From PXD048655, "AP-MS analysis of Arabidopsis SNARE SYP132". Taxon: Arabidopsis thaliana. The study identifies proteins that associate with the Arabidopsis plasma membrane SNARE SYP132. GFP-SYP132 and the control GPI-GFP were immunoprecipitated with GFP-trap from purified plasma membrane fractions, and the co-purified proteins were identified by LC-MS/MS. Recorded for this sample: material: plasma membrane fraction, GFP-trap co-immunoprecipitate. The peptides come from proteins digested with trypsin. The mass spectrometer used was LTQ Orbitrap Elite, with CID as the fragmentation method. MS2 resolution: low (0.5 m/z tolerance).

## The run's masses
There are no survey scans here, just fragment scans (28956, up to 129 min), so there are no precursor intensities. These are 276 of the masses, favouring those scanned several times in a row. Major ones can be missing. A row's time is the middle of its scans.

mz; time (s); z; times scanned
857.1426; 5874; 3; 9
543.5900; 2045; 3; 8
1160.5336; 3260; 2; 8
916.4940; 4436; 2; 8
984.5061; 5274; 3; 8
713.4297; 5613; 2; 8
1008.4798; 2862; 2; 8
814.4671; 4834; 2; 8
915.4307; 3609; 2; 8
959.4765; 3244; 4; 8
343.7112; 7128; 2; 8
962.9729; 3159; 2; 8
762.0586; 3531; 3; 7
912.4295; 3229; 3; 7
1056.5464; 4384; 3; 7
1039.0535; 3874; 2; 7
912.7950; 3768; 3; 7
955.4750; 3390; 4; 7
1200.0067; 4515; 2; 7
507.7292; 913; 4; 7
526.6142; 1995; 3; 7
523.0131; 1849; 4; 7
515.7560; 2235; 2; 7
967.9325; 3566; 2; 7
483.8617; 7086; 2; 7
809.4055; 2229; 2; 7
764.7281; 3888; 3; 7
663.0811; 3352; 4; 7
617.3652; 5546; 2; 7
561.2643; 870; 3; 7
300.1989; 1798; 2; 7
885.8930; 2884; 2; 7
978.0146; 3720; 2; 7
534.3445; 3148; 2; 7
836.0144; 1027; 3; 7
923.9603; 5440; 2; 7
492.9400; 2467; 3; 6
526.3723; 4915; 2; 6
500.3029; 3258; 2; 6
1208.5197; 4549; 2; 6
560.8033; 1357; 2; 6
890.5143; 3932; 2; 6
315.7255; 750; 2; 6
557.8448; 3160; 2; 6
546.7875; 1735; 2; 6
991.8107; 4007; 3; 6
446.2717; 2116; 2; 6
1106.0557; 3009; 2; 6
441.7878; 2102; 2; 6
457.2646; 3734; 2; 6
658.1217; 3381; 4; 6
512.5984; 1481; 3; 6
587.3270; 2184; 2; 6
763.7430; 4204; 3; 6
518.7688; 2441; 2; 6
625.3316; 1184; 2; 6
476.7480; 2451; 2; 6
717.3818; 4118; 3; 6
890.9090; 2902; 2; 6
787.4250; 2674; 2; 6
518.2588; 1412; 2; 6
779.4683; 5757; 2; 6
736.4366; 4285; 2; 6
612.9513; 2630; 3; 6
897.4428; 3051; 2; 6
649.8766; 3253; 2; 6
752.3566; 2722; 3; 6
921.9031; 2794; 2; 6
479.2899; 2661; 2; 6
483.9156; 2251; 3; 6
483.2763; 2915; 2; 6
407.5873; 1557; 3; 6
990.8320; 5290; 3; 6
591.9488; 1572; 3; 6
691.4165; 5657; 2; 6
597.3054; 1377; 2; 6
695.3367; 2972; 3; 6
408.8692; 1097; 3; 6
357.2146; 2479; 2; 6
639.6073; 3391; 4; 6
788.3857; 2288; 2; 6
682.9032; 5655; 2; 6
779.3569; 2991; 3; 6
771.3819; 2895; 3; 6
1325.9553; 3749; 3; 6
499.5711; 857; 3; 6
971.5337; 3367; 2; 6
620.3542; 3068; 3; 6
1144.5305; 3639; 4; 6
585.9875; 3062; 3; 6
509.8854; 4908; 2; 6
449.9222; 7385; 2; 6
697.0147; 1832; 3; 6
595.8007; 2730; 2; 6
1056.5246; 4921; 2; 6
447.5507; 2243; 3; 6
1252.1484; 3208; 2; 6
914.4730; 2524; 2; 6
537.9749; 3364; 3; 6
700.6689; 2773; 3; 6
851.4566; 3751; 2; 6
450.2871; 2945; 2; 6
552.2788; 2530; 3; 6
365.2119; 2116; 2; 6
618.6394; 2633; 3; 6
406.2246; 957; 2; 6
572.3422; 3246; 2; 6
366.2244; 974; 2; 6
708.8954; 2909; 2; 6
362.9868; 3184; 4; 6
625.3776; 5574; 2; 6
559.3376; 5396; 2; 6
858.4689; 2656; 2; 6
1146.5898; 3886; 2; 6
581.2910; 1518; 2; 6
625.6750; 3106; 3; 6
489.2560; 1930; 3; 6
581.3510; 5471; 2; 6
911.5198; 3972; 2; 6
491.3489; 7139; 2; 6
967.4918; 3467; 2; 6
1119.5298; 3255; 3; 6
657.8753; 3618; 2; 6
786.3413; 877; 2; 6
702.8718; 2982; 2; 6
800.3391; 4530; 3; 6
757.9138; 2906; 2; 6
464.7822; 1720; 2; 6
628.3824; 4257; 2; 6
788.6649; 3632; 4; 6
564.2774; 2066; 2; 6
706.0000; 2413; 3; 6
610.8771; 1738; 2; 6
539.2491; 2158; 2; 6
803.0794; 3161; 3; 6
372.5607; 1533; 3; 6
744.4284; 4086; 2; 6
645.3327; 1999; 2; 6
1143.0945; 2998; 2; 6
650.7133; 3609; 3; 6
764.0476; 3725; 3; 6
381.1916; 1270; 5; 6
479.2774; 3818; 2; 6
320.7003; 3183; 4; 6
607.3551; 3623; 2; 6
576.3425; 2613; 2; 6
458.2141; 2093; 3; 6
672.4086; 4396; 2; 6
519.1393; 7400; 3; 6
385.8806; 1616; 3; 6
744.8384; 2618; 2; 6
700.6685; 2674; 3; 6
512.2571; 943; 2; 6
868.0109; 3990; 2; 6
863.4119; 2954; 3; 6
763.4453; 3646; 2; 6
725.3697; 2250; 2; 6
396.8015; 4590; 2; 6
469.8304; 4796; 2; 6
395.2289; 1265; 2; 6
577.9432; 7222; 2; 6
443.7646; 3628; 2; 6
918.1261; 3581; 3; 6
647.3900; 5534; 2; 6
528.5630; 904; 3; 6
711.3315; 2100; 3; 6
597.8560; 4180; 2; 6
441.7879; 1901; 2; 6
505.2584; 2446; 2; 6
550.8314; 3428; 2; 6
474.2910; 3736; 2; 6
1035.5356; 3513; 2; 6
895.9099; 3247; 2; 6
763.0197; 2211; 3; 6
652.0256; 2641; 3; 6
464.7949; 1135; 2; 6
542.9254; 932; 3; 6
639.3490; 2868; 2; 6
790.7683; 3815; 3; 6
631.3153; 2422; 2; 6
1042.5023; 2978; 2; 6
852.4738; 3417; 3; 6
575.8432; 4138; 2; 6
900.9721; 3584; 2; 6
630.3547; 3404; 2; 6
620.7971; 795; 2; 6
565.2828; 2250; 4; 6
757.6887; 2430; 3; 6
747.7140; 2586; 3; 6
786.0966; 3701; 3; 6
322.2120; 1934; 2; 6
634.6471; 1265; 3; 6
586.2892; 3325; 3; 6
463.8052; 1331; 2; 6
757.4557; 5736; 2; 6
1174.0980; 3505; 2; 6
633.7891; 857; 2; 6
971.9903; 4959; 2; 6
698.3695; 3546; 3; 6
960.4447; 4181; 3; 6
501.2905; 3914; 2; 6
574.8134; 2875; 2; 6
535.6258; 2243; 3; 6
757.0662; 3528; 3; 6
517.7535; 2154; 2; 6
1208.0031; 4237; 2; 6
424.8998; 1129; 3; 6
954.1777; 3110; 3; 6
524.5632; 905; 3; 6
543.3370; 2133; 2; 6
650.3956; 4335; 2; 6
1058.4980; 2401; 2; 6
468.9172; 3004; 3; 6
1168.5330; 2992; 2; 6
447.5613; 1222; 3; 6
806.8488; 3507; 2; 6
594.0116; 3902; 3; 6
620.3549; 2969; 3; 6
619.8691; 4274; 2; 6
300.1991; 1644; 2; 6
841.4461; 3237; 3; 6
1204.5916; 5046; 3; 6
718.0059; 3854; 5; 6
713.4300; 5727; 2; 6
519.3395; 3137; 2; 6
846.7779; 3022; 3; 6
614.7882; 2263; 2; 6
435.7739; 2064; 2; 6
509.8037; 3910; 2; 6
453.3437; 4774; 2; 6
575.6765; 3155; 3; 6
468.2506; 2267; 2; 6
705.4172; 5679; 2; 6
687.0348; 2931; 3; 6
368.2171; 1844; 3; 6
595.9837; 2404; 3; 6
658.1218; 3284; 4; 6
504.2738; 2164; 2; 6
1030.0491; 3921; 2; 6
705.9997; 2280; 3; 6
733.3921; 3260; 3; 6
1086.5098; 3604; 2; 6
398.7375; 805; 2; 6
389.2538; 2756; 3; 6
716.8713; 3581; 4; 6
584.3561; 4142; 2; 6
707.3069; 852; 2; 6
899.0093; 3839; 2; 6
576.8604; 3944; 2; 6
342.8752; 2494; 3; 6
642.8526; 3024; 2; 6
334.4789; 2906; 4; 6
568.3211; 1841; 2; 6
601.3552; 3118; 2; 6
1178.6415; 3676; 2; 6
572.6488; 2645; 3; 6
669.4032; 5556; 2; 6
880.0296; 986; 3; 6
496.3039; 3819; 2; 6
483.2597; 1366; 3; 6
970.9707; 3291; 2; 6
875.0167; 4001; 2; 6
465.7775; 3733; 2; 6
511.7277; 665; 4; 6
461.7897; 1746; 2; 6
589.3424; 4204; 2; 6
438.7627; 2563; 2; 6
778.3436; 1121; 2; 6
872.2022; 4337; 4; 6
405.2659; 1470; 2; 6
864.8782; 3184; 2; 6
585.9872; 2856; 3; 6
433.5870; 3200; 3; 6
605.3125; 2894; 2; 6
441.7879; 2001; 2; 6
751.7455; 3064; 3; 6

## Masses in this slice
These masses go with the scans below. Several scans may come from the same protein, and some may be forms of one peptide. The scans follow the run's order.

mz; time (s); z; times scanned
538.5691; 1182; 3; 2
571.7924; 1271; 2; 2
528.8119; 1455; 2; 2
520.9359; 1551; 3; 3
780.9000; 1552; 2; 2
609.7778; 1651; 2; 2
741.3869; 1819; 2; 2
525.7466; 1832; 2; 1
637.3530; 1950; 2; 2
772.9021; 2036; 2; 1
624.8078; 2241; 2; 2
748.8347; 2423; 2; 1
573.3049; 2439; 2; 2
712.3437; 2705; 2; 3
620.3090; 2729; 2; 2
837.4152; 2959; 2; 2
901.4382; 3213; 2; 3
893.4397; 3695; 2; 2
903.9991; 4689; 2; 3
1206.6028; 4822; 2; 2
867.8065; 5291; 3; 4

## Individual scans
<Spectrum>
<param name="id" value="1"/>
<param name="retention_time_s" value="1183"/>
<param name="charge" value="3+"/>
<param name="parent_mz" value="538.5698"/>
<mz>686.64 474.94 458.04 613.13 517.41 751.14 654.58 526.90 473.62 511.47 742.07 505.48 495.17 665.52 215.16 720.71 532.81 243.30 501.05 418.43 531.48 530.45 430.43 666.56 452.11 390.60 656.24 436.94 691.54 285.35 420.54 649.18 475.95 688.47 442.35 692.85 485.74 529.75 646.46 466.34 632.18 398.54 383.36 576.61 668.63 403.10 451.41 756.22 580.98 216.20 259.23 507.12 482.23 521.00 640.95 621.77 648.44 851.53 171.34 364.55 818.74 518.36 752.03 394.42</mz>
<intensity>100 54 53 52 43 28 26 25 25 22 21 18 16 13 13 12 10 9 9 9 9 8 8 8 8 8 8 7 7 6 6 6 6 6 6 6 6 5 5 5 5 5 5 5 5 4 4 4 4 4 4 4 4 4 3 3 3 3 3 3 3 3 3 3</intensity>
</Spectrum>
Shortlist:
1) LEM(ox)M(ox)EPC(cam)SSVKDR | 0.99
From: Cysteine synthase 1 (OASA1, P47998) (or a close relative)
Peak identities:
215.16  a2
243.30  b2
418.43  y3
458.04  y11^3
474.94  y8^2
501.05  y12^3
517.41  y4
518.36  y4 isotope
530.45  y9-H2O^2
532.81  p-H2O^3
613.13  y10^2
648.44  b5-H2O
686.64  y11^2
691.54  y6
720.71  b12^2
742.07  y12-H2O^2
751.14  y12^2
851.53  y7

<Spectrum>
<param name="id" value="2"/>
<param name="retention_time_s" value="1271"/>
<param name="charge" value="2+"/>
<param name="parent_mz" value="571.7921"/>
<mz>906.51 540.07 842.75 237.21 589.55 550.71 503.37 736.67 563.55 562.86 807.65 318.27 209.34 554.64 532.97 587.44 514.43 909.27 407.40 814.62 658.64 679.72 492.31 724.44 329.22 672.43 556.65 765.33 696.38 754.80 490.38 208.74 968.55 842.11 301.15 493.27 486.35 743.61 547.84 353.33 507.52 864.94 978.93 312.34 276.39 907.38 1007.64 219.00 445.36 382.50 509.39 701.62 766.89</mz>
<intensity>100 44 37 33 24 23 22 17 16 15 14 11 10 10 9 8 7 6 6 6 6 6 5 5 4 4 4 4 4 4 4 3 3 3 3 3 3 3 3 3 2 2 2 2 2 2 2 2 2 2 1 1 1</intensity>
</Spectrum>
Shortlist:
1) HVVAM(ox)PYPGR | 0.99
From: UDP-glycosyltransferase 87A2 (UGT87A2, O64733)
Peak identities:
209.34  a2
237.21  b2
312.34  y3-NH3
318.27  b3-H2O
329.22  y3
407.40  b4
492.31  y4
503.37  y9^2
554.64  b5
562.86  p-H2O^2
589.55  y5
736.67  y6
807.65  y7
814.62  b7
906.51  y8
907.38  y8 isotope
968.55  b9

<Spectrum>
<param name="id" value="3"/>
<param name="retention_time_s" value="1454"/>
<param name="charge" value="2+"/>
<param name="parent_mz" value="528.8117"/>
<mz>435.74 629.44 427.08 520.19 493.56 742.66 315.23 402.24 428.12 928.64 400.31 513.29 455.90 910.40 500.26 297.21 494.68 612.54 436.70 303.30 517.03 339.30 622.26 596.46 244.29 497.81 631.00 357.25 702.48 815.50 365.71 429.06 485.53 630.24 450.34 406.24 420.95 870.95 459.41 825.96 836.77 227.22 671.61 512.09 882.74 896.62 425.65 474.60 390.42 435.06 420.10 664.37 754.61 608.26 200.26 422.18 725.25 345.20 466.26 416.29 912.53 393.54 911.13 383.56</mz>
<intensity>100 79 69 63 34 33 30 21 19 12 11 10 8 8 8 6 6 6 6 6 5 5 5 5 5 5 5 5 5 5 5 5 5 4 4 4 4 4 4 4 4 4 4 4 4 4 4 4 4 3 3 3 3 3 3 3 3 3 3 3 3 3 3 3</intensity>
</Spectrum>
Shortlist:
1) ADQIVNLRK | 0.99
From: Alpha-glucan phosphorylase 1 (PHS1, Q9LIB2)
Peak identities:
297.21  b3-H2O
303.30  y2
315.23  b3
400.31  a4
416.29  y3
435.74  y7^2
455.90  b8^2
493.56  y8^2
513.29  y4-NH3
520.19  p-H2O^2
629.44  y5
742.66  y6
754.61  b7
910.40  b8

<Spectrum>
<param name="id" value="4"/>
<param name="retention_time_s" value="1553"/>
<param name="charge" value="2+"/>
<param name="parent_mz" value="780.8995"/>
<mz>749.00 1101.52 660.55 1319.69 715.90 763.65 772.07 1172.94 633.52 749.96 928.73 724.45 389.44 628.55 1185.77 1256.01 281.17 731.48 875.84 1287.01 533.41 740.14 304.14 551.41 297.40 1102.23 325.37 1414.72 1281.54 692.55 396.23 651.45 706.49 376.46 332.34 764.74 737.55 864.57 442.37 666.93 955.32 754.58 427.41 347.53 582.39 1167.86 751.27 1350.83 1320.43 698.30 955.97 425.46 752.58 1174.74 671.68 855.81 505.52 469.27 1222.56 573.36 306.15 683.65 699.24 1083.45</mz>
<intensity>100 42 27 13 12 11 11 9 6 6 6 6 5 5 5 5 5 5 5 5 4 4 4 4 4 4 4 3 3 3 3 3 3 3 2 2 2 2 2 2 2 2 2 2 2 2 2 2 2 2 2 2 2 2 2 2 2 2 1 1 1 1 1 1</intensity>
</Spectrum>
Shortlist:
1) LQM(ox)APELEKETGAK | 0.99
From: Formate dehydrogenase, chloroplastic/mitochondrial (FDH1, Q9S7E4)
Peak identities:
376.46  y4
389.44  b3
442.37  b4-H2O
505.52  y5
633.52  y6
660.55  y12^2
772.07  p-H2O^2
875.84  y8
928.73  b8
1101.52  y10
1172.94  y11
1185.77  b10
1287.01  b11
1319.69  y12

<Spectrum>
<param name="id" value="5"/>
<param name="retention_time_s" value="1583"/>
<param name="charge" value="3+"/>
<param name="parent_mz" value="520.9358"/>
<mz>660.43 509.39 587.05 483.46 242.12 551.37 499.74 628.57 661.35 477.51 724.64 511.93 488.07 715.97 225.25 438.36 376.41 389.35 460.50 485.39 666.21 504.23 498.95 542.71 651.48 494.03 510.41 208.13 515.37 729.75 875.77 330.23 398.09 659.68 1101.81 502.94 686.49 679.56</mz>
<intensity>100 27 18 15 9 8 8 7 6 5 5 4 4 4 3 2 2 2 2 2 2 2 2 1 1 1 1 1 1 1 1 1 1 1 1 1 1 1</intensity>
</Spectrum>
The same neutral mass as scan 4, in a different charge state. Recurring here: that scan's b3, y4 and y12^2.
Shortlist:
1) LQM(ox)APELEKETGAK | 0.99
From: Formate dehydrogenase, chloroplastic/mitochondrial (FDH1, Q9S7E4)
Peak identities:
225.25  b2-NH3
242.12  b2
376.41  y4
389.35  b3
438.36  y8^2
483.46  y13^3
551.37  y10^2
587.05  y11^2
660.43  y12^2
724.64  y13^2

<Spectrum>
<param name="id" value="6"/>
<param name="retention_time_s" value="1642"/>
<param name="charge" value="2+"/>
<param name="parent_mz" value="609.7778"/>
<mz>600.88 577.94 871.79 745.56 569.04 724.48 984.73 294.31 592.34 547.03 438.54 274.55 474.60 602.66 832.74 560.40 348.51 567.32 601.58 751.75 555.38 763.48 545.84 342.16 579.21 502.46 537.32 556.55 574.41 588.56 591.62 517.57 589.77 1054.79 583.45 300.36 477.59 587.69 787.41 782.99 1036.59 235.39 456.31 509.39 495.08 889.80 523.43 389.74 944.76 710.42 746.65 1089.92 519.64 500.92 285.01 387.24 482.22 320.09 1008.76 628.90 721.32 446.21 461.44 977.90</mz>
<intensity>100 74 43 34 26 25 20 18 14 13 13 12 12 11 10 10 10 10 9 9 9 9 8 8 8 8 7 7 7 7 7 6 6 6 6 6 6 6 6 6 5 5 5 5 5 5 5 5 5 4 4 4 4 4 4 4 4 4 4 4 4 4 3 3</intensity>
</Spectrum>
Shortlist:
1) M(ox)SIM(ox)NTAGSFK | 0.99
From: Alpha-glucan phosphorylase 1 (PHS1, Q9LIB2)
Peak identities:
235.39  b2
294.31  y2
348.51  b3
438.54  y4
509.39  y5
600.88  p-H2O^2
710.42  b6
724.48  y7
763.48  b7-H2O
871.79  y8
984.73  y9

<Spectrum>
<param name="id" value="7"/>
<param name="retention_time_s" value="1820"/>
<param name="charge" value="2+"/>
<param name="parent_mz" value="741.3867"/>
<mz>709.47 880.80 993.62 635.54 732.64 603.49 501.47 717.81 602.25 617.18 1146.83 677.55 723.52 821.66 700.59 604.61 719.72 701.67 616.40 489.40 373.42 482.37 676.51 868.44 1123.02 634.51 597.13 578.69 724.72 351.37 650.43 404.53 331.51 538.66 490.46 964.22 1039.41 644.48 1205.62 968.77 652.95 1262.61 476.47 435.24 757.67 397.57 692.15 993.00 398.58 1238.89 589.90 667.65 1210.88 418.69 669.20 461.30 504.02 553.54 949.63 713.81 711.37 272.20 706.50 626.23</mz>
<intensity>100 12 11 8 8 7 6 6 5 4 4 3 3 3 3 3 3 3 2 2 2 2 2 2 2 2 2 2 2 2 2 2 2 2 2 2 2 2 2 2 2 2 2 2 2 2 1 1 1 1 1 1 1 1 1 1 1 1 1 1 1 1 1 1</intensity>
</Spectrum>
Shortlist:
1) IVM(ox)ELYTDKTPR | 0.99
From: Peptidyl-prolyl cis-trans isomerase CYP18-3 (CYP18-3, P34790)
Peak identities:
373.42  y3
489.40  b4
501.47  y4
616.40  y5
635.54  y10^2
700.59  y6-NH3
732.64  p-H2O^2
880.80  y7
993.62  y8

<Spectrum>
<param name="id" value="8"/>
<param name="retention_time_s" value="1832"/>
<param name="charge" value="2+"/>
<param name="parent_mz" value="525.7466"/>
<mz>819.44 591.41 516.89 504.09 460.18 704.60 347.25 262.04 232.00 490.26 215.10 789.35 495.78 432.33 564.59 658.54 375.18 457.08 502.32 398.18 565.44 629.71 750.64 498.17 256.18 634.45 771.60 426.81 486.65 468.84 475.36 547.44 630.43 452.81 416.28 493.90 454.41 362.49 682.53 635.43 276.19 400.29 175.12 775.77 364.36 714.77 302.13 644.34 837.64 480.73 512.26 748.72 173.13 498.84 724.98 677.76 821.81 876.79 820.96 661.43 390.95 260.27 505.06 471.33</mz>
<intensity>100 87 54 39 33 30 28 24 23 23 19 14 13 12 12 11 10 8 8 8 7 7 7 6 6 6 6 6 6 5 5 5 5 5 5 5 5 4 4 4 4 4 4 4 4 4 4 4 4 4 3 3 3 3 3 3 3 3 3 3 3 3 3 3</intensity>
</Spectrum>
Shortlist:
1) AC(cam)DLSEISR | 0.99
From: UDP-glycosyltransferase 87A2 (UGT87A2, O64733)
Peak identities:
175.12  y1
232.00  b2
262.04  y2
347.25  b3
375.18  y3
460.18  b4
490.26  y8^2
504.09  y4
505.06  y4 isotope
516.89  p-H2O^2
591.41  y5
704.60  y6
789.35  b7
819.44  y7

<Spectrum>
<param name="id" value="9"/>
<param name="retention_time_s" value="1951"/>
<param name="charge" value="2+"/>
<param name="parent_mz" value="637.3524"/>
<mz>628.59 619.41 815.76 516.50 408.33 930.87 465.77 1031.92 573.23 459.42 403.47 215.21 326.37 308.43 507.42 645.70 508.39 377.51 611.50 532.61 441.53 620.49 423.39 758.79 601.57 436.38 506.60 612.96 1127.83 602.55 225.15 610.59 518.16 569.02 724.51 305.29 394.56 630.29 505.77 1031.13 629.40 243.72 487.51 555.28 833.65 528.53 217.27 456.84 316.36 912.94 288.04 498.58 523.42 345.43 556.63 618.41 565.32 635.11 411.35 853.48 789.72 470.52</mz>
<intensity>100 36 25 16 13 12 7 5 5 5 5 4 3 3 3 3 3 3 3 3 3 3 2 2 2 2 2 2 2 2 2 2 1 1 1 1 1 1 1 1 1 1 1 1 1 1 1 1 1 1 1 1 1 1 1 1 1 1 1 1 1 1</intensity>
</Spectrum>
Shortlist:
1) ELTN(deam)GILEAGKK | 0.99
From: Glutamate-1-semialdehyde 2,1-aminomutase 1, chloroplastic (GSA1, P42799) (or a close relative)
Peak identities:
326.37  b3-H2O
403.47  y4
408.33  y8^2
441.53  b4-H2O
459.42  b4
516.50  b5
532.61  y5
573.23  y11^2
601.57  a6
611.50  b6-H2O
628.59  p-H2O^2
645.70  y6
758.79  y7
815.76  y8
930.87  y9
1031.92  y10

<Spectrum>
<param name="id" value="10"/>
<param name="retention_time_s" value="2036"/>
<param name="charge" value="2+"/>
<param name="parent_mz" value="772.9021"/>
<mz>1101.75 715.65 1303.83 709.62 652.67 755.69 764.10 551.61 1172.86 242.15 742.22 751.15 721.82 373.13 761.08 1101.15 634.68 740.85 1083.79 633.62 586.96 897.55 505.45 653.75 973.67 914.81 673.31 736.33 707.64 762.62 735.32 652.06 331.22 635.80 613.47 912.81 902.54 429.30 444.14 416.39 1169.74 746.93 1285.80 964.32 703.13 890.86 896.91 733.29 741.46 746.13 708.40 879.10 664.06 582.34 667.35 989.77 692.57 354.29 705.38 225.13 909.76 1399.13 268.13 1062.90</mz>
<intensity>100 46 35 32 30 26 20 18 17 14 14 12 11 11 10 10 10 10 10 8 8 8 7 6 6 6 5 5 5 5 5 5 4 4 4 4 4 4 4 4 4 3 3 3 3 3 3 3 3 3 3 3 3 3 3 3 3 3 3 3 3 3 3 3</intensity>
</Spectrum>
Against scan 4, the neutral mass is about 15.99 Da lighter. Shared peaks include that scan's y5, y6, y10 and y11. Shifted by that mass, divided by the ion's charge: scan 4's b10 to 1169.74, y12 to 1303.83, y12^2 to 652.67.
Shortlist:
1) LQMAPELEKETGAK | 0.99
From: Formate dehydrogenase, chloroplastic/mitochondrial (FDH1, Q9S7E4)
Peak identities:
225.13  b2-NH3
242.15  b2
373.13  b3 or y7-H2O^2
416.39  a4
505.45  y5
551.61  y10^2
586.96  y11^2
633.62  y6
652.67  y12^2
755.69  a7
762.62  y7
764.10  p-H2O^2
1083.79  y10-H2O
1101.75  y10
1169.74  b10
1172.86  y11
1285.80  y12-H2O
1303.83  y12

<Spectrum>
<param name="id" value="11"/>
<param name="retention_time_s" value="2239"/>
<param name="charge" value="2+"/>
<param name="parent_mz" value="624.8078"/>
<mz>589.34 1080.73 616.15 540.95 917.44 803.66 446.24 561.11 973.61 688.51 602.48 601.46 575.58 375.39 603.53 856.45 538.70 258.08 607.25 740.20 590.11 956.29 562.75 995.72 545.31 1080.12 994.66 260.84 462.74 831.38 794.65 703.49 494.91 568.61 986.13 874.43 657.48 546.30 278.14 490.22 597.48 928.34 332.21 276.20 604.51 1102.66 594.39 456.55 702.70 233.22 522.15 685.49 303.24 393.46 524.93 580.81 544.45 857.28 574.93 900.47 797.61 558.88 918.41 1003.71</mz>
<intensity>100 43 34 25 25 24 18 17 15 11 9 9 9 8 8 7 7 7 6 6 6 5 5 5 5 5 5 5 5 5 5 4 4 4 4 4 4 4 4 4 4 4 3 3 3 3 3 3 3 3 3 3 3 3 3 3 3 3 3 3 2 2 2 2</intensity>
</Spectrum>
Shortlist:
1) APYNDLEAVEK | 0.99
From: Glutamate-1-semialdehyde 2,1-aminomutase 1, chloroplastic (GSA1, P42799)
Peak identities:
276.20  y2
332.21  b3
375.39  y3
446.24  b4
540.95  y9^2
544.45  b5-NH3
561.11  b5
575.58  y5
589.34  y10^2
616.15  p-H2O^2
657.48  b6-NH3
688.51  y6
803.66  y7 or b7
856.45  b8-H2O
857.28  b8-H2O isotope
874.43  b8
917.44  y8
918.41  y8 isotope
973.61  b9
1080.73  y9
1102.66  b10

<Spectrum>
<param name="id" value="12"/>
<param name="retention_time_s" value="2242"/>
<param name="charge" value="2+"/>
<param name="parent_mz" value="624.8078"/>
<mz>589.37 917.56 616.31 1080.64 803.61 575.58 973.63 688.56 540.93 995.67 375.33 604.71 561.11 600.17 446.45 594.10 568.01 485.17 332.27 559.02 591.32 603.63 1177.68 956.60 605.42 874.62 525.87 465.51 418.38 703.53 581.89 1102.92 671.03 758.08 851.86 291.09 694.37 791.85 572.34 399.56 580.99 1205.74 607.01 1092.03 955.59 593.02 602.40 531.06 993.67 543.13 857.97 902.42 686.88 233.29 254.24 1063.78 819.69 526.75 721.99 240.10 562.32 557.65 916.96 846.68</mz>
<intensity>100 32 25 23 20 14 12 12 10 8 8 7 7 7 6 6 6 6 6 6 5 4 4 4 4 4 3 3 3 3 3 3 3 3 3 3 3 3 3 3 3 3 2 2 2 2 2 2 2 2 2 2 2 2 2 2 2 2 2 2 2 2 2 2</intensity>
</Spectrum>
The same precursor as scan 11 and at about the same time. The peaks in common include scan 11's b9, y3, y5, y6, y8, y9, y9^2 and y10^2.
Shortlist:
1) APYNDLEAVEK | 0.99
From: Glutamate-1-semialdehyde 2,1-aminomutase 1, chloroplastic (GSA1, P42799)
Peak identities:
332.27  b3
375.33  y3
418.38  a4
540.93  y9^2
575.58  y5
589.37  y10^2
688.56  y6
803.61  y7
874.62  b8
917.56  y8
955.59  b9-H2O
956.60  b9-NH3
973.63  b9
1080.64  y9
1177.68  y10

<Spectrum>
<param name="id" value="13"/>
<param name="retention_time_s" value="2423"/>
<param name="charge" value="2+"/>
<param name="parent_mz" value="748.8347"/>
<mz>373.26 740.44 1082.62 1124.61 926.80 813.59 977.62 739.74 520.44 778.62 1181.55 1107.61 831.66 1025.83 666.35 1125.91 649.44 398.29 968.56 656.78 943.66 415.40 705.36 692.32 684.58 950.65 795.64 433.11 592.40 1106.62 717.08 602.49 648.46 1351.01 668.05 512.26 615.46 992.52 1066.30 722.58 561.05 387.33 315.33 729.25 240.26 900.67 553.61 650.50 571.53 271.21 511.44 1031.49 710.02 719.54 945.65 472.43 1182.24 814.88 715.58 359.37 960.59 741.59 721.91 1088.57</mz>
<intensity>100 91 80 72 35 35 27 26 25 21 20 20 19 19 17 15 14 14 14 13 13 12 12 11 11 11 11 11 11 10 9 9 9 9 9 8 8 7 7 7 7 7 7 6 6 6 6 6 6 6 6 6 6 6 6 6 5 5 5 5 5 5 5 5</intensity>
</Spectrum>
Shortlist:
1) SGGNVNW(kyn)EEFPEK | 0.90
From: Alpha-glucan phosphorylase 1 (PHS1, Q9LIB2)
Peak identities:
373.26  y3
387.33  a5
398.29  b5-NH3
415.40  b5
511.44  b6-H2O
512.26  b6-NH3
520.44  y4
648.46  y10^2
649.44  y5
650.50  y5 isotope
668.05  y11-H2O^2
705.36  y12^2
719.54  b7
739.74  p-H2O^2
778.62  y6
950.65  y7-H2O
960.59  b9-NH3
968.56  y7
977.62  b9
1082.62  y8
1106.62  b10-H2O
1107.61  b10-NH3
1124.61  b10
1181.55  y9

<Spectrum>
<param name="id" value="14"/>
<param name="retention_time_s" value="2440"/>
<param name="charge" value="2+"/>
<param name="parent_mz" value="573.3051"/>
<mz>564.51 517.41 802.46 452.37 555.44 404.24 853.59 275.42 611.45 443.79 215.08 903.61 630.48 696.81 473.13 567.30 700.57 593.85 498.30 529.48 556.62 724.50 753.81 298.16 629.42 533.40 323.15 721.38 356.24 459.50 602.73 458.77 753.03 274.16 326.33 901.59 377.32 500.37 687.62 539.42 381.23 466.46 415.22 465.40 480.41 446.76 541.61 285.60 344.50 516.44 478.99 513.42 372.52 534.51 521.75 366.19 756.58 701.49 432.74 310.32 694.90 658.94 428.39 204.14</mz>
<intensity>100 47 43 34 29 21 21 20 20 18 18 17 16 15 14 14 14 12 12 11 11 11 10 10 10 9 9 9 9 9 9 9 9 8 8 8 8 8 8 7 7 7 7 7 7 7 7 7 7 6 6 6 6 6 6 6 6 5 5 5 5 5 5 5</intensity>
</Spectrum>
Relative to scan 9, this peptide measures about 128.09 Da lighter. Shared peaks include that scan's b5. Moved by the same mass: that scan's y5 to 404.24 (y4 here), y6 to 517.41 (y5 here), y7 to 630.48 (y6 here), y8 to 687.62 (y7 here), y9 to 802.46 (y8 here).
Shortlist:
1) ELTN(deam)GILEAGK | 0.99
From: Glutamate-1-semialdehyde 2,1-aminomutase 1, chloroplastic (GSA1, P42799) (or a close relative)
Peak identities:
204.14  y2
326.33  b3-H2O
404.24  y4
452.37  y9^2
498.30  b5-H2O
516.44  b5
517.41  y5
564.51  p-H2O^2
611.45  b6-H2O
629.42  b6
630.48  y6
687.62  y7
724.50  b7-H2O
802.46  y8
853.59  b8-H2O
903.61  y9

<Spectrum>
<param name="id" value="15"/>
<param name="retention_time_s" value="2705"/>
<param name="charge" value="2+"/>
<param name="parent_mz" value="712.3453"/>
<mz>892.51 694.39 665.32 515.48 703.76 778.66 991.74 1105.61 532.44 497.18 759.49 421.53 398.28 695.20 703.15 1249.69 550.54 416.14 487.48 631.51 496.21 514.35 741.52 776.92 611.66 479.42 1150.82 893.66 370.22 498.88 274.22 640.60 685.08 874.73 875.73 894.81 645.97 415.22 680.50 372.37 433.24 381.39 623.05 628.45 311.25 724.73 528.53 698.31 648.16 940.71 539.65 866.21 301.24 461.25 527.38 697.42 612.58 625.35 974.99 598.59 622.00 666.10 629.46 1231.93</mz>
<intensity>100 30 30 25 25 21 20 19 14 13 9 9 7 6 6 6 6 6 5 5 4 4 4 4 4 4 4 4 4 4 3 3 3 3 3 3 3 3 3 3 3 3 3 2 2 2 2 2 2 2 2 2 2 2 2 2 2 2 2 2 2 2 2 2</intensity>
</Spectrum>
Shortlist:
1) SGSSNVNIDEFVR | 0.99
From: UDP-glycosyltransferase 87A2 (UGT87A2, O64733)
Peak identities:
274.22  y2
301.24  b4-H2O
415.22  b5-H2O
421.53  y3
433.24  b5
514.35  b6-H2O
515.48  b6-NH3
532.44  b6 or y4-H2O
550.54  y4
628.45  b7-H2O
640.60  y11^2
665.32  y5
703.76  p-H2O^2
741.52  b8-H2O
759.49  b8
778.66  y6
892.51  y7
893.66  y7 isotope
991.74  y8
1105.61  y9
1150.82  b11
1249.69  b12

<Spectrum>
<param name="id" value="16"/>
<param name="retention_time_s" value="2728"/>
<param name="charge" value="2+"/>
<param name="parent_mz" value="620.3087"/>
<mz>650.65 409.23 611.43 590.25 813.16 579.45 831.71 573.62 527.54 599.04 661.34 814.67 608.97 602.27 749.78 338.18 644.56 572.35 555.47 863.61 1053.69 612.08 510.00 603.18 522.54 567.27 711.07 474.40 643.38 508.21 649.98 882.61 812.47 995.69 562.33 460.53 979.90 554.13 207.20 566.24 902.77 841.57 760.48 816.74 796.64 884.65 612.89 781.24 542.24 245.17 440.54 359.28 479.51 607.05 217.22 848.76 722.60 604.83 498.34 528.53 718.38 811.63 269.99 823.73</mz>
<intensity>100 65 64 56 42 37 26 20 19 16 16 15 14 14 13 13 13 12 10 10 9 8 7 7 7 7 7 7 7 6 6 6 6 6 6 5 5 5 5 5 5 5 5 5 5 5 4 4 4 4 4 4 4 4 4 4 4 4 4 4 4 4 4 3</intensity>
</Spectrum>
Shortlist:
1) GEW(kyn)NVAGIAYR | 0.90
From: Formate dehydrogenase, chloroplastic/mitochondrial (FDH1, Q9S7E4)
Peak identities:
338.18  y2
359.28  b3-H2O
409.23  y3
474.40  b4-NH3
522.54  y4
527.54  y9^2
572.35  b5-H2O
579.45  y5
590.25  b5
611.43  p-H2O^2
643.38  b6-H2O
644.56  b6-NH3
650.65  y6
661.34  b6
718.38  b7
749.78  y7
814.67  b8-NH3
831.71  b8
863.61  y8
884.65  b9-H2O
1053.69  y9

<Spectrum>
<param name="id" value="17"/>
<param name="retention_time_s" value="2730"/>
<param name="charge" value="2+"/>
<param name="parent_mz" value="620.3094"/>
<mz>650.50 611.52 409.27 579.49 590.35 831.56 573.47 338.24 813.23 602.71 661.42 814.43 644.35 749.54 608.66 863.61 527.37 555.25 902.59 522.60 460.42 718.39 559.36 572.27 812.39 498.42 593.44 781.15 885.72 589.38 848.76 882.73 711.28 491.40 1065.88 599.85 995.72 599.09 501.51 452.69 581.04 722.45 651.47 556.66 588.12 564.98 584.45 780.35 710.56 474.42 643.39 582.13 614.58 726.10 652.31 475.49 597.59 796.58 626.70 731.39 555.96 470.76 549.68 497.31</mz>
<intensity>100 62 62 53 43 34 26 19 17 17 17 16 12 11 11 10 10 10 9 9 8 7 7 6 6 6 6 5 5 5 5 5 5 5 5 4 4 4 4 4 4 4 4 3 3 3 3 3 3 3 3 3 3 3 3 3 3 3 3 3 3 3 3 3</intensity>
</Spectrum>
The same precursor as scan 16 and at about the same time. The peaks in common include that scan's y2, y3, y4, y5, y6, y7, y8 and y9^2.
Shortlist:
1) GEW(kyn)NVAGIAYR | 0.90
From: Formate dehydrogenase, chloroplastic/mitochondrial (FDH1, Q9S7E4)
Peak identities:
338.24  y2
409.27  y3
474.42  b4-NH3
491.40  b4
522.60  y4
527.37  y9^2
572.27  b5-H2O
579.49  y5
590.35  b5
611.52  p-H2O^2
643.39  b6-H2O
644.35  b6-NH3
650.50  y6
651.47  y6 isotope
661.42  b6
718.39  b7
749.54  y7
831.56  b8
863.61  y8
902.59  b9

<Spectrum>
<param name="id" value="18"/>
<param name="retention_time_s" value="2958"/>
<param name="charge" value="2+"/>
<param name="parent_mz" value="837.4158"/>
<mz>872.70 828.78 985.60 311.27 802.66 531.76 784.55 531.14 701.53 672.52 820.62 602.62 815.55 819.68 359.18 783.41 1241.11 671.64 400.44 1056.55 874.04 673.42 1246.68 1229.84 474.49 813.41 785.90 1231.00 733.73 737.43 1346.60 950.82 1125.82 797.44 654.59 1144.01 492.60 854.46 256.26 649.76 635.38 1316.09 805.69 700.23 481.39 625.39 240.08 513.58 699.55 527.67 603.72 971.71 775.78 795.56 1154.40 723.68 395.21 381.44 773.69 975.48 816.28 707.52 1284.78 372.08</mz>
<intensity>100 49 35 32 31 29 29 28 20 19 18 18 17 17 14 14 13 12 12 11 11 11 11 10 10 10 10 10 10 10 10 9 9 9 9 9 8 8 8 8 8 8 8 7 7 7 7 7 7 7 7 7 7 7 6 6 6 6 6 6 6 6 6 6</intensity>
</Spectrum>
Shortlist:
1) EQAVW(kyn)ALGNVAGDSPR | 0.90
From: Importin subunit alpha-2 (IMPA2, F4JL11) (or a close relative)
Peak identities:
240.08  b2-H2O
311.27  b3-H2O
359.18  y3
400.44  a4
474.49  y4
513.58  y5-H2O
602.62  y6
603.72  y6 isotope
671.64  b6-H2O
672.52  b6-NH3
673.42  b6-NH3 isotope
701.53  y7
784.55  b7-H2O
797.44  y8-H2O
802.66  b7
815.55  y8
828.78  p-H2O^2
854.46  y9-H2O
872.70  y9
985.60  y10
1056.55  y11
1125.82  b11-H2O
1246.68  y12

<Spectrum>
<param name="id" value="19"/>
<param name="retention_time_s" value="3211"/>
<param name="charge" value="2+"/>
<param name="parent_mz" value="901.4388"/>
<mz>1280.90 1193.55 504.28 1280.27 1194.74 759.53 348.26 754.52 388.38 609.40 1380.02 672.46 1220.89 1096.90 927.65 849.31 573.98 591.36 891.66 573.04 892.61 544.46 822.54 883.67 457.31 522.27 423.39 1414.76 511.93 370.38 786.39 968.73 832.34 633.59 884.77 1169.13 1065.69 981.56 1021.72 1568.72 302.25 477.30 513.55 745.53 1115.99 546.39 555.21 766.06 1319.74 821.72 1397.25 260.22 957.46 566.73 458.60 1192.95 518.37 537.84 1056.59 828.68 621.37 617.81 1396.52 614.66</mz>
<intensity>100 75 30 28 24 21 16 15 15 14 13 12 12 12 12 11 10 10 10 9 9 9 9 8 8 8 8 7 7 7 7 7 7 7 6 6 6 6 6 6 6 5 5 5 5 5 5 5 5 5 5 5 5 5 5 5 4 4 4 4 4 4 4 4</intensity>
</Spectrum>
Shortlist:
1) TGYTVSPDAM(ox)FDIQIK | 0.99
From: Alpha-glucan phosphorylase 1 (PHS1, Q9LIB2)
Peak identities:
260.22  y2
370.38  y3-H2O
388.38  y3
423.39  b4
504.28  b5-H2O
522.27  b5
591.36  b6-H2O
609.40  b6
745.53  y6-H2O
821.72  b8
822.54  y14^2
981.56  y8
1021.72  b10-H2O
1096.90  y9
1193.55  y10
1194.74  y10 isotope
1280.90  y11
1380.02  y12
1414.76  b13

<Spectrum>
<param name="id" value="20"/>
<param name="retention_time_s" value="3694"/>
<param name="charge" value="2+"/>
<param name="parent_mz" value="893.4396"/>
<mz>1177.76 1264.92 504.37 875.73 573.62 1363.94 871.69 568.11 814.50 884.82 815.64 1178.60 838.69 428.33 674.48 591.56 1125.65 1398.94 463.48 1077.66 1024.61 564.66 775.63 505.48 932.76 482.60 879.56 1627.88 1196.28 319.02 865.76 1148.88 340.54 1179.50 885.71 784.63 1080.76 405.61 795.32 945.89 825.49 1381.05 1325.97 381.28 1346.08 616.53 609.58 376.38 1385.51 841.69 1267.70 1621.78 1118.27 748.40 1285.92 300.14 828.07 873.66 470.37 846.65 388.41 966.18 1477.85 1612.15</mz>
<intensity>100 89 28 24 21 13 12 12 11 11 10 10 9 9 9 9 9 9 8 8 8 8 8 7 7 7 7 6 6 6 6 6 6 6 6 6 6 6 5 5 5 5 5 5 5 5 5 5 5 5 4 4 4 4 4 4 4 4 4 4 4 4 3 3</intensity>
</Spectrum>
Relative to scan 19, this peptide measures about 16.00 Da lighter. Shared peaks include that scan's b6 and y3. Shifted by that mass: that scan's b13 to 1398.94, y9 to 1080.76, y10 to 1177.76, y11 to 1264.92, y12 to 1363.94.
Shortlist:
1) TGYTVSPDAMFDIQIK | 0.99
From: Alpha-glucan phosphorylase 1 (PHS1, Q9LIB2)
Peak identities:
388.41  y3
504.37  b5-H2O
505.48  b5-H2O isotope
591.56  b6-H2O
609.58  b6
616.53  y5
814.50  y14^2
884.82  p-H2O^2
1080.76  y9
1177.76  y10
1178.60  y10 isotope
1264.92  y11
1267.70  b12-H2O
1285.92  b12
1363.94  y12
1398.94  b13
1627.88  y14

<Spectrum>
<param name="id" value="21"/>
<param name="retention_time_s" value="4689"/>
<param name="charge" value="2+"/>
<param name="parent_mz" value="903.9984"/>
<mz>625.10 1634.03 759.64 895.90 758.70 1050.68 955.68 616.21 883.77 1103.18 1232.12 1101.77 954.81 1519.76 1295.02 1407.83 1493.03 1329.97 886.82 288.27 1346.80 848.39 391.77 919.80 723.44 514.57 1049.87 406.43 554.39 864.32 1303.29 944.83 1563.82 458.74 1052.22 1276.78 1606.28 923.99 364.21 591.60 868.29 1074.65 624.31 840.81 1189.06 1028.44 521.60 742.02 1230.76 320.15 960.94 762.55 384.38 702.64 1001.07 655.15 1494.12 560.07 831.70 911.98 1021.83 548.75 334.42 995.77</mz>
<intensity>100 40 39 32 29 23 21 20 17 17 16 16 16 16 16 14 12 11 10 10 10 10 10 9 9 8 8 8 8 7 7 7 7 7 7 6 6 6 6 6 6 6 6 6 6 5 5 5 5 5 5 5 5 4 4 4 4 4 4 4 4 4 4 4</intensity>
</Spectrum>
Shortlist: unknown

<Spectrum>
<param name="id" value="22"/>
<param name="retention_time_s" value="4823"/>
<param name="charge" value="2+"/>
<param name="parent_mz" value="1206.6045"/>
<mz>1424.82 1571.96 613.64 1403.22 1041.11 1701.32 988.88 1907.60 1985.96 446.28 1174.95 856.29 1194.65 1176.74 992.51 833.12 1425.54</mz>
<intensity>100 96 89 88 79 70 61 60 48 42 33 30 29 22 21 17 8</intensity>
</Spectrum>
Shortlist:
1) LPSESVVEFFTALC(cam)GVSAEELK | 0.90
From: Brefeldin A-inhibited guanine nucleotide-exchange protein 5 (BIG5, F4IXW2)
Peak identities:
613.64  b6
988.88  b9
992.51  y9
1176.74  y11
1424.82  y13
1571.96  y14
1985.96  y18

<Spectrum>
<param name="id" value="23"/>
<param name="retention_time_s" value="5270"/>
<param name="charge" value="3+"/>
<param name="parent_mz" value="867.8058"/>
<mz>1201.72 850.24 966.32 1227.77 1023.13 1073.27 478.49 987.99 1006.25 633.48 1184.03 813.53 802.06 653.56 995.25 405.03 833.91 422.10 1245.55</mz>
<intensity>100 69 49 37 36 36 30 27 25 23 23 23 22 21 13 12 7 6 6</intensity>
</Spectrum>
Shortlist: none found

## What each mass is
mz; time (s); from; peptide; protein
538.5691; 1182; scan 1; LEM(ox)M(ox)EPC(cam)SSVKDR; OASA1 (or a close relative)
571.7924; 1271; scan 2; HVVAM(ox)PYPGR; UGT87A2
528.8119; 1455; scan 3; ADQIVNLRK; PHS1
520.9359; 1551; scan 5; LQM(ox)APELEKETGAK; FDH1
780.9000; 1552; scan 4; LQM(ox)APELEKETGAK; FDH1
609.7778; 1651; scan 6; M(ox)SIM(ox)NTAGSFK; PHS1
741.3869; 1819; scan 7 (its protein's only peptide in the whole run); IVM(ox)ELYTDKTPR; CYP18-3 (rests on one peptide)
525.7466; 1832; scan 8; AC(cam)DLSEISR; UGT87A2
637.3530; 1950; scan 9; ELTN(deam)GILEAGKK; GSA1 (or a close relative)
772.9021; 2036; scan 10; LQMAPELEKETGAK; FDH1
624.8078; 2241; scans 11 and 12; APYNDLEAVEK; GSA1
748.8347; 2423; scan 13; SGGNVNW(kyn)EEFPEK; PHS1
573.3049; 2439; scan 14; ELTN(deam)GILEAGK; GSA1 (or a close relative)
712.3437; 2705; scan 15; SGSSNVNIDEFVR; UGT87A2
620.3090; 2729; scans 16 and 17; GEW(kyn)NVAGIAYR; FDH1
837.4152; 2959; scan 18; EQAVW(kyn)ALGNVAGDSPR; IMPA2 (or a close relative)
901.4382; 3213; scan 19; TGYTVSPDAM(ox)FDIQIK; PHS1
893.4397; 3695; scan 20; TGYTVSPDAMFDIQIK; PHS1
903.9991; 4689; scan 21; unknown; -
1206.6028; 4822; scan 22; LPSESVVEFFTALC(cam)GVSAEELK; BIG5
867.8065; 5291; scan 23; unknown; -

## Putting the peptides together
- Scans 2, 8 and 15: 3 peptides of UDP-glycosyltransferase 87A2 (UGT87A2, O64733). These scans cover residues 13-22, 423-431 and 437-449 of its 455 residues.
- Scans 3, 6, 13, 19 and 20: 4 peptides of Alpha-glucan phosphorylase 1 (PHS1, Q9LIB2). These scans cover residues 386-398, 677-692, 843-851 and 929-939 of its 962 residues.
- Scans 4, 5, 10, 16 and 17: 2 peptides of Formate dehydrogenase, chloroplastic/mitochondrial (FDH1, Q9S7E4). These scans cover residues 181-191 and 229-242 of its 384 residues.
- Scans 9, 11, 12 and 14: 3 peptides of Glutamate-1-semialdehyde 2,1-aminomutase 1, chloroplastic (GSA1, P42799). These scans cover residues 228-238 and 379-390 of its 474 residues. 2 of the peptides could also come from a close relative.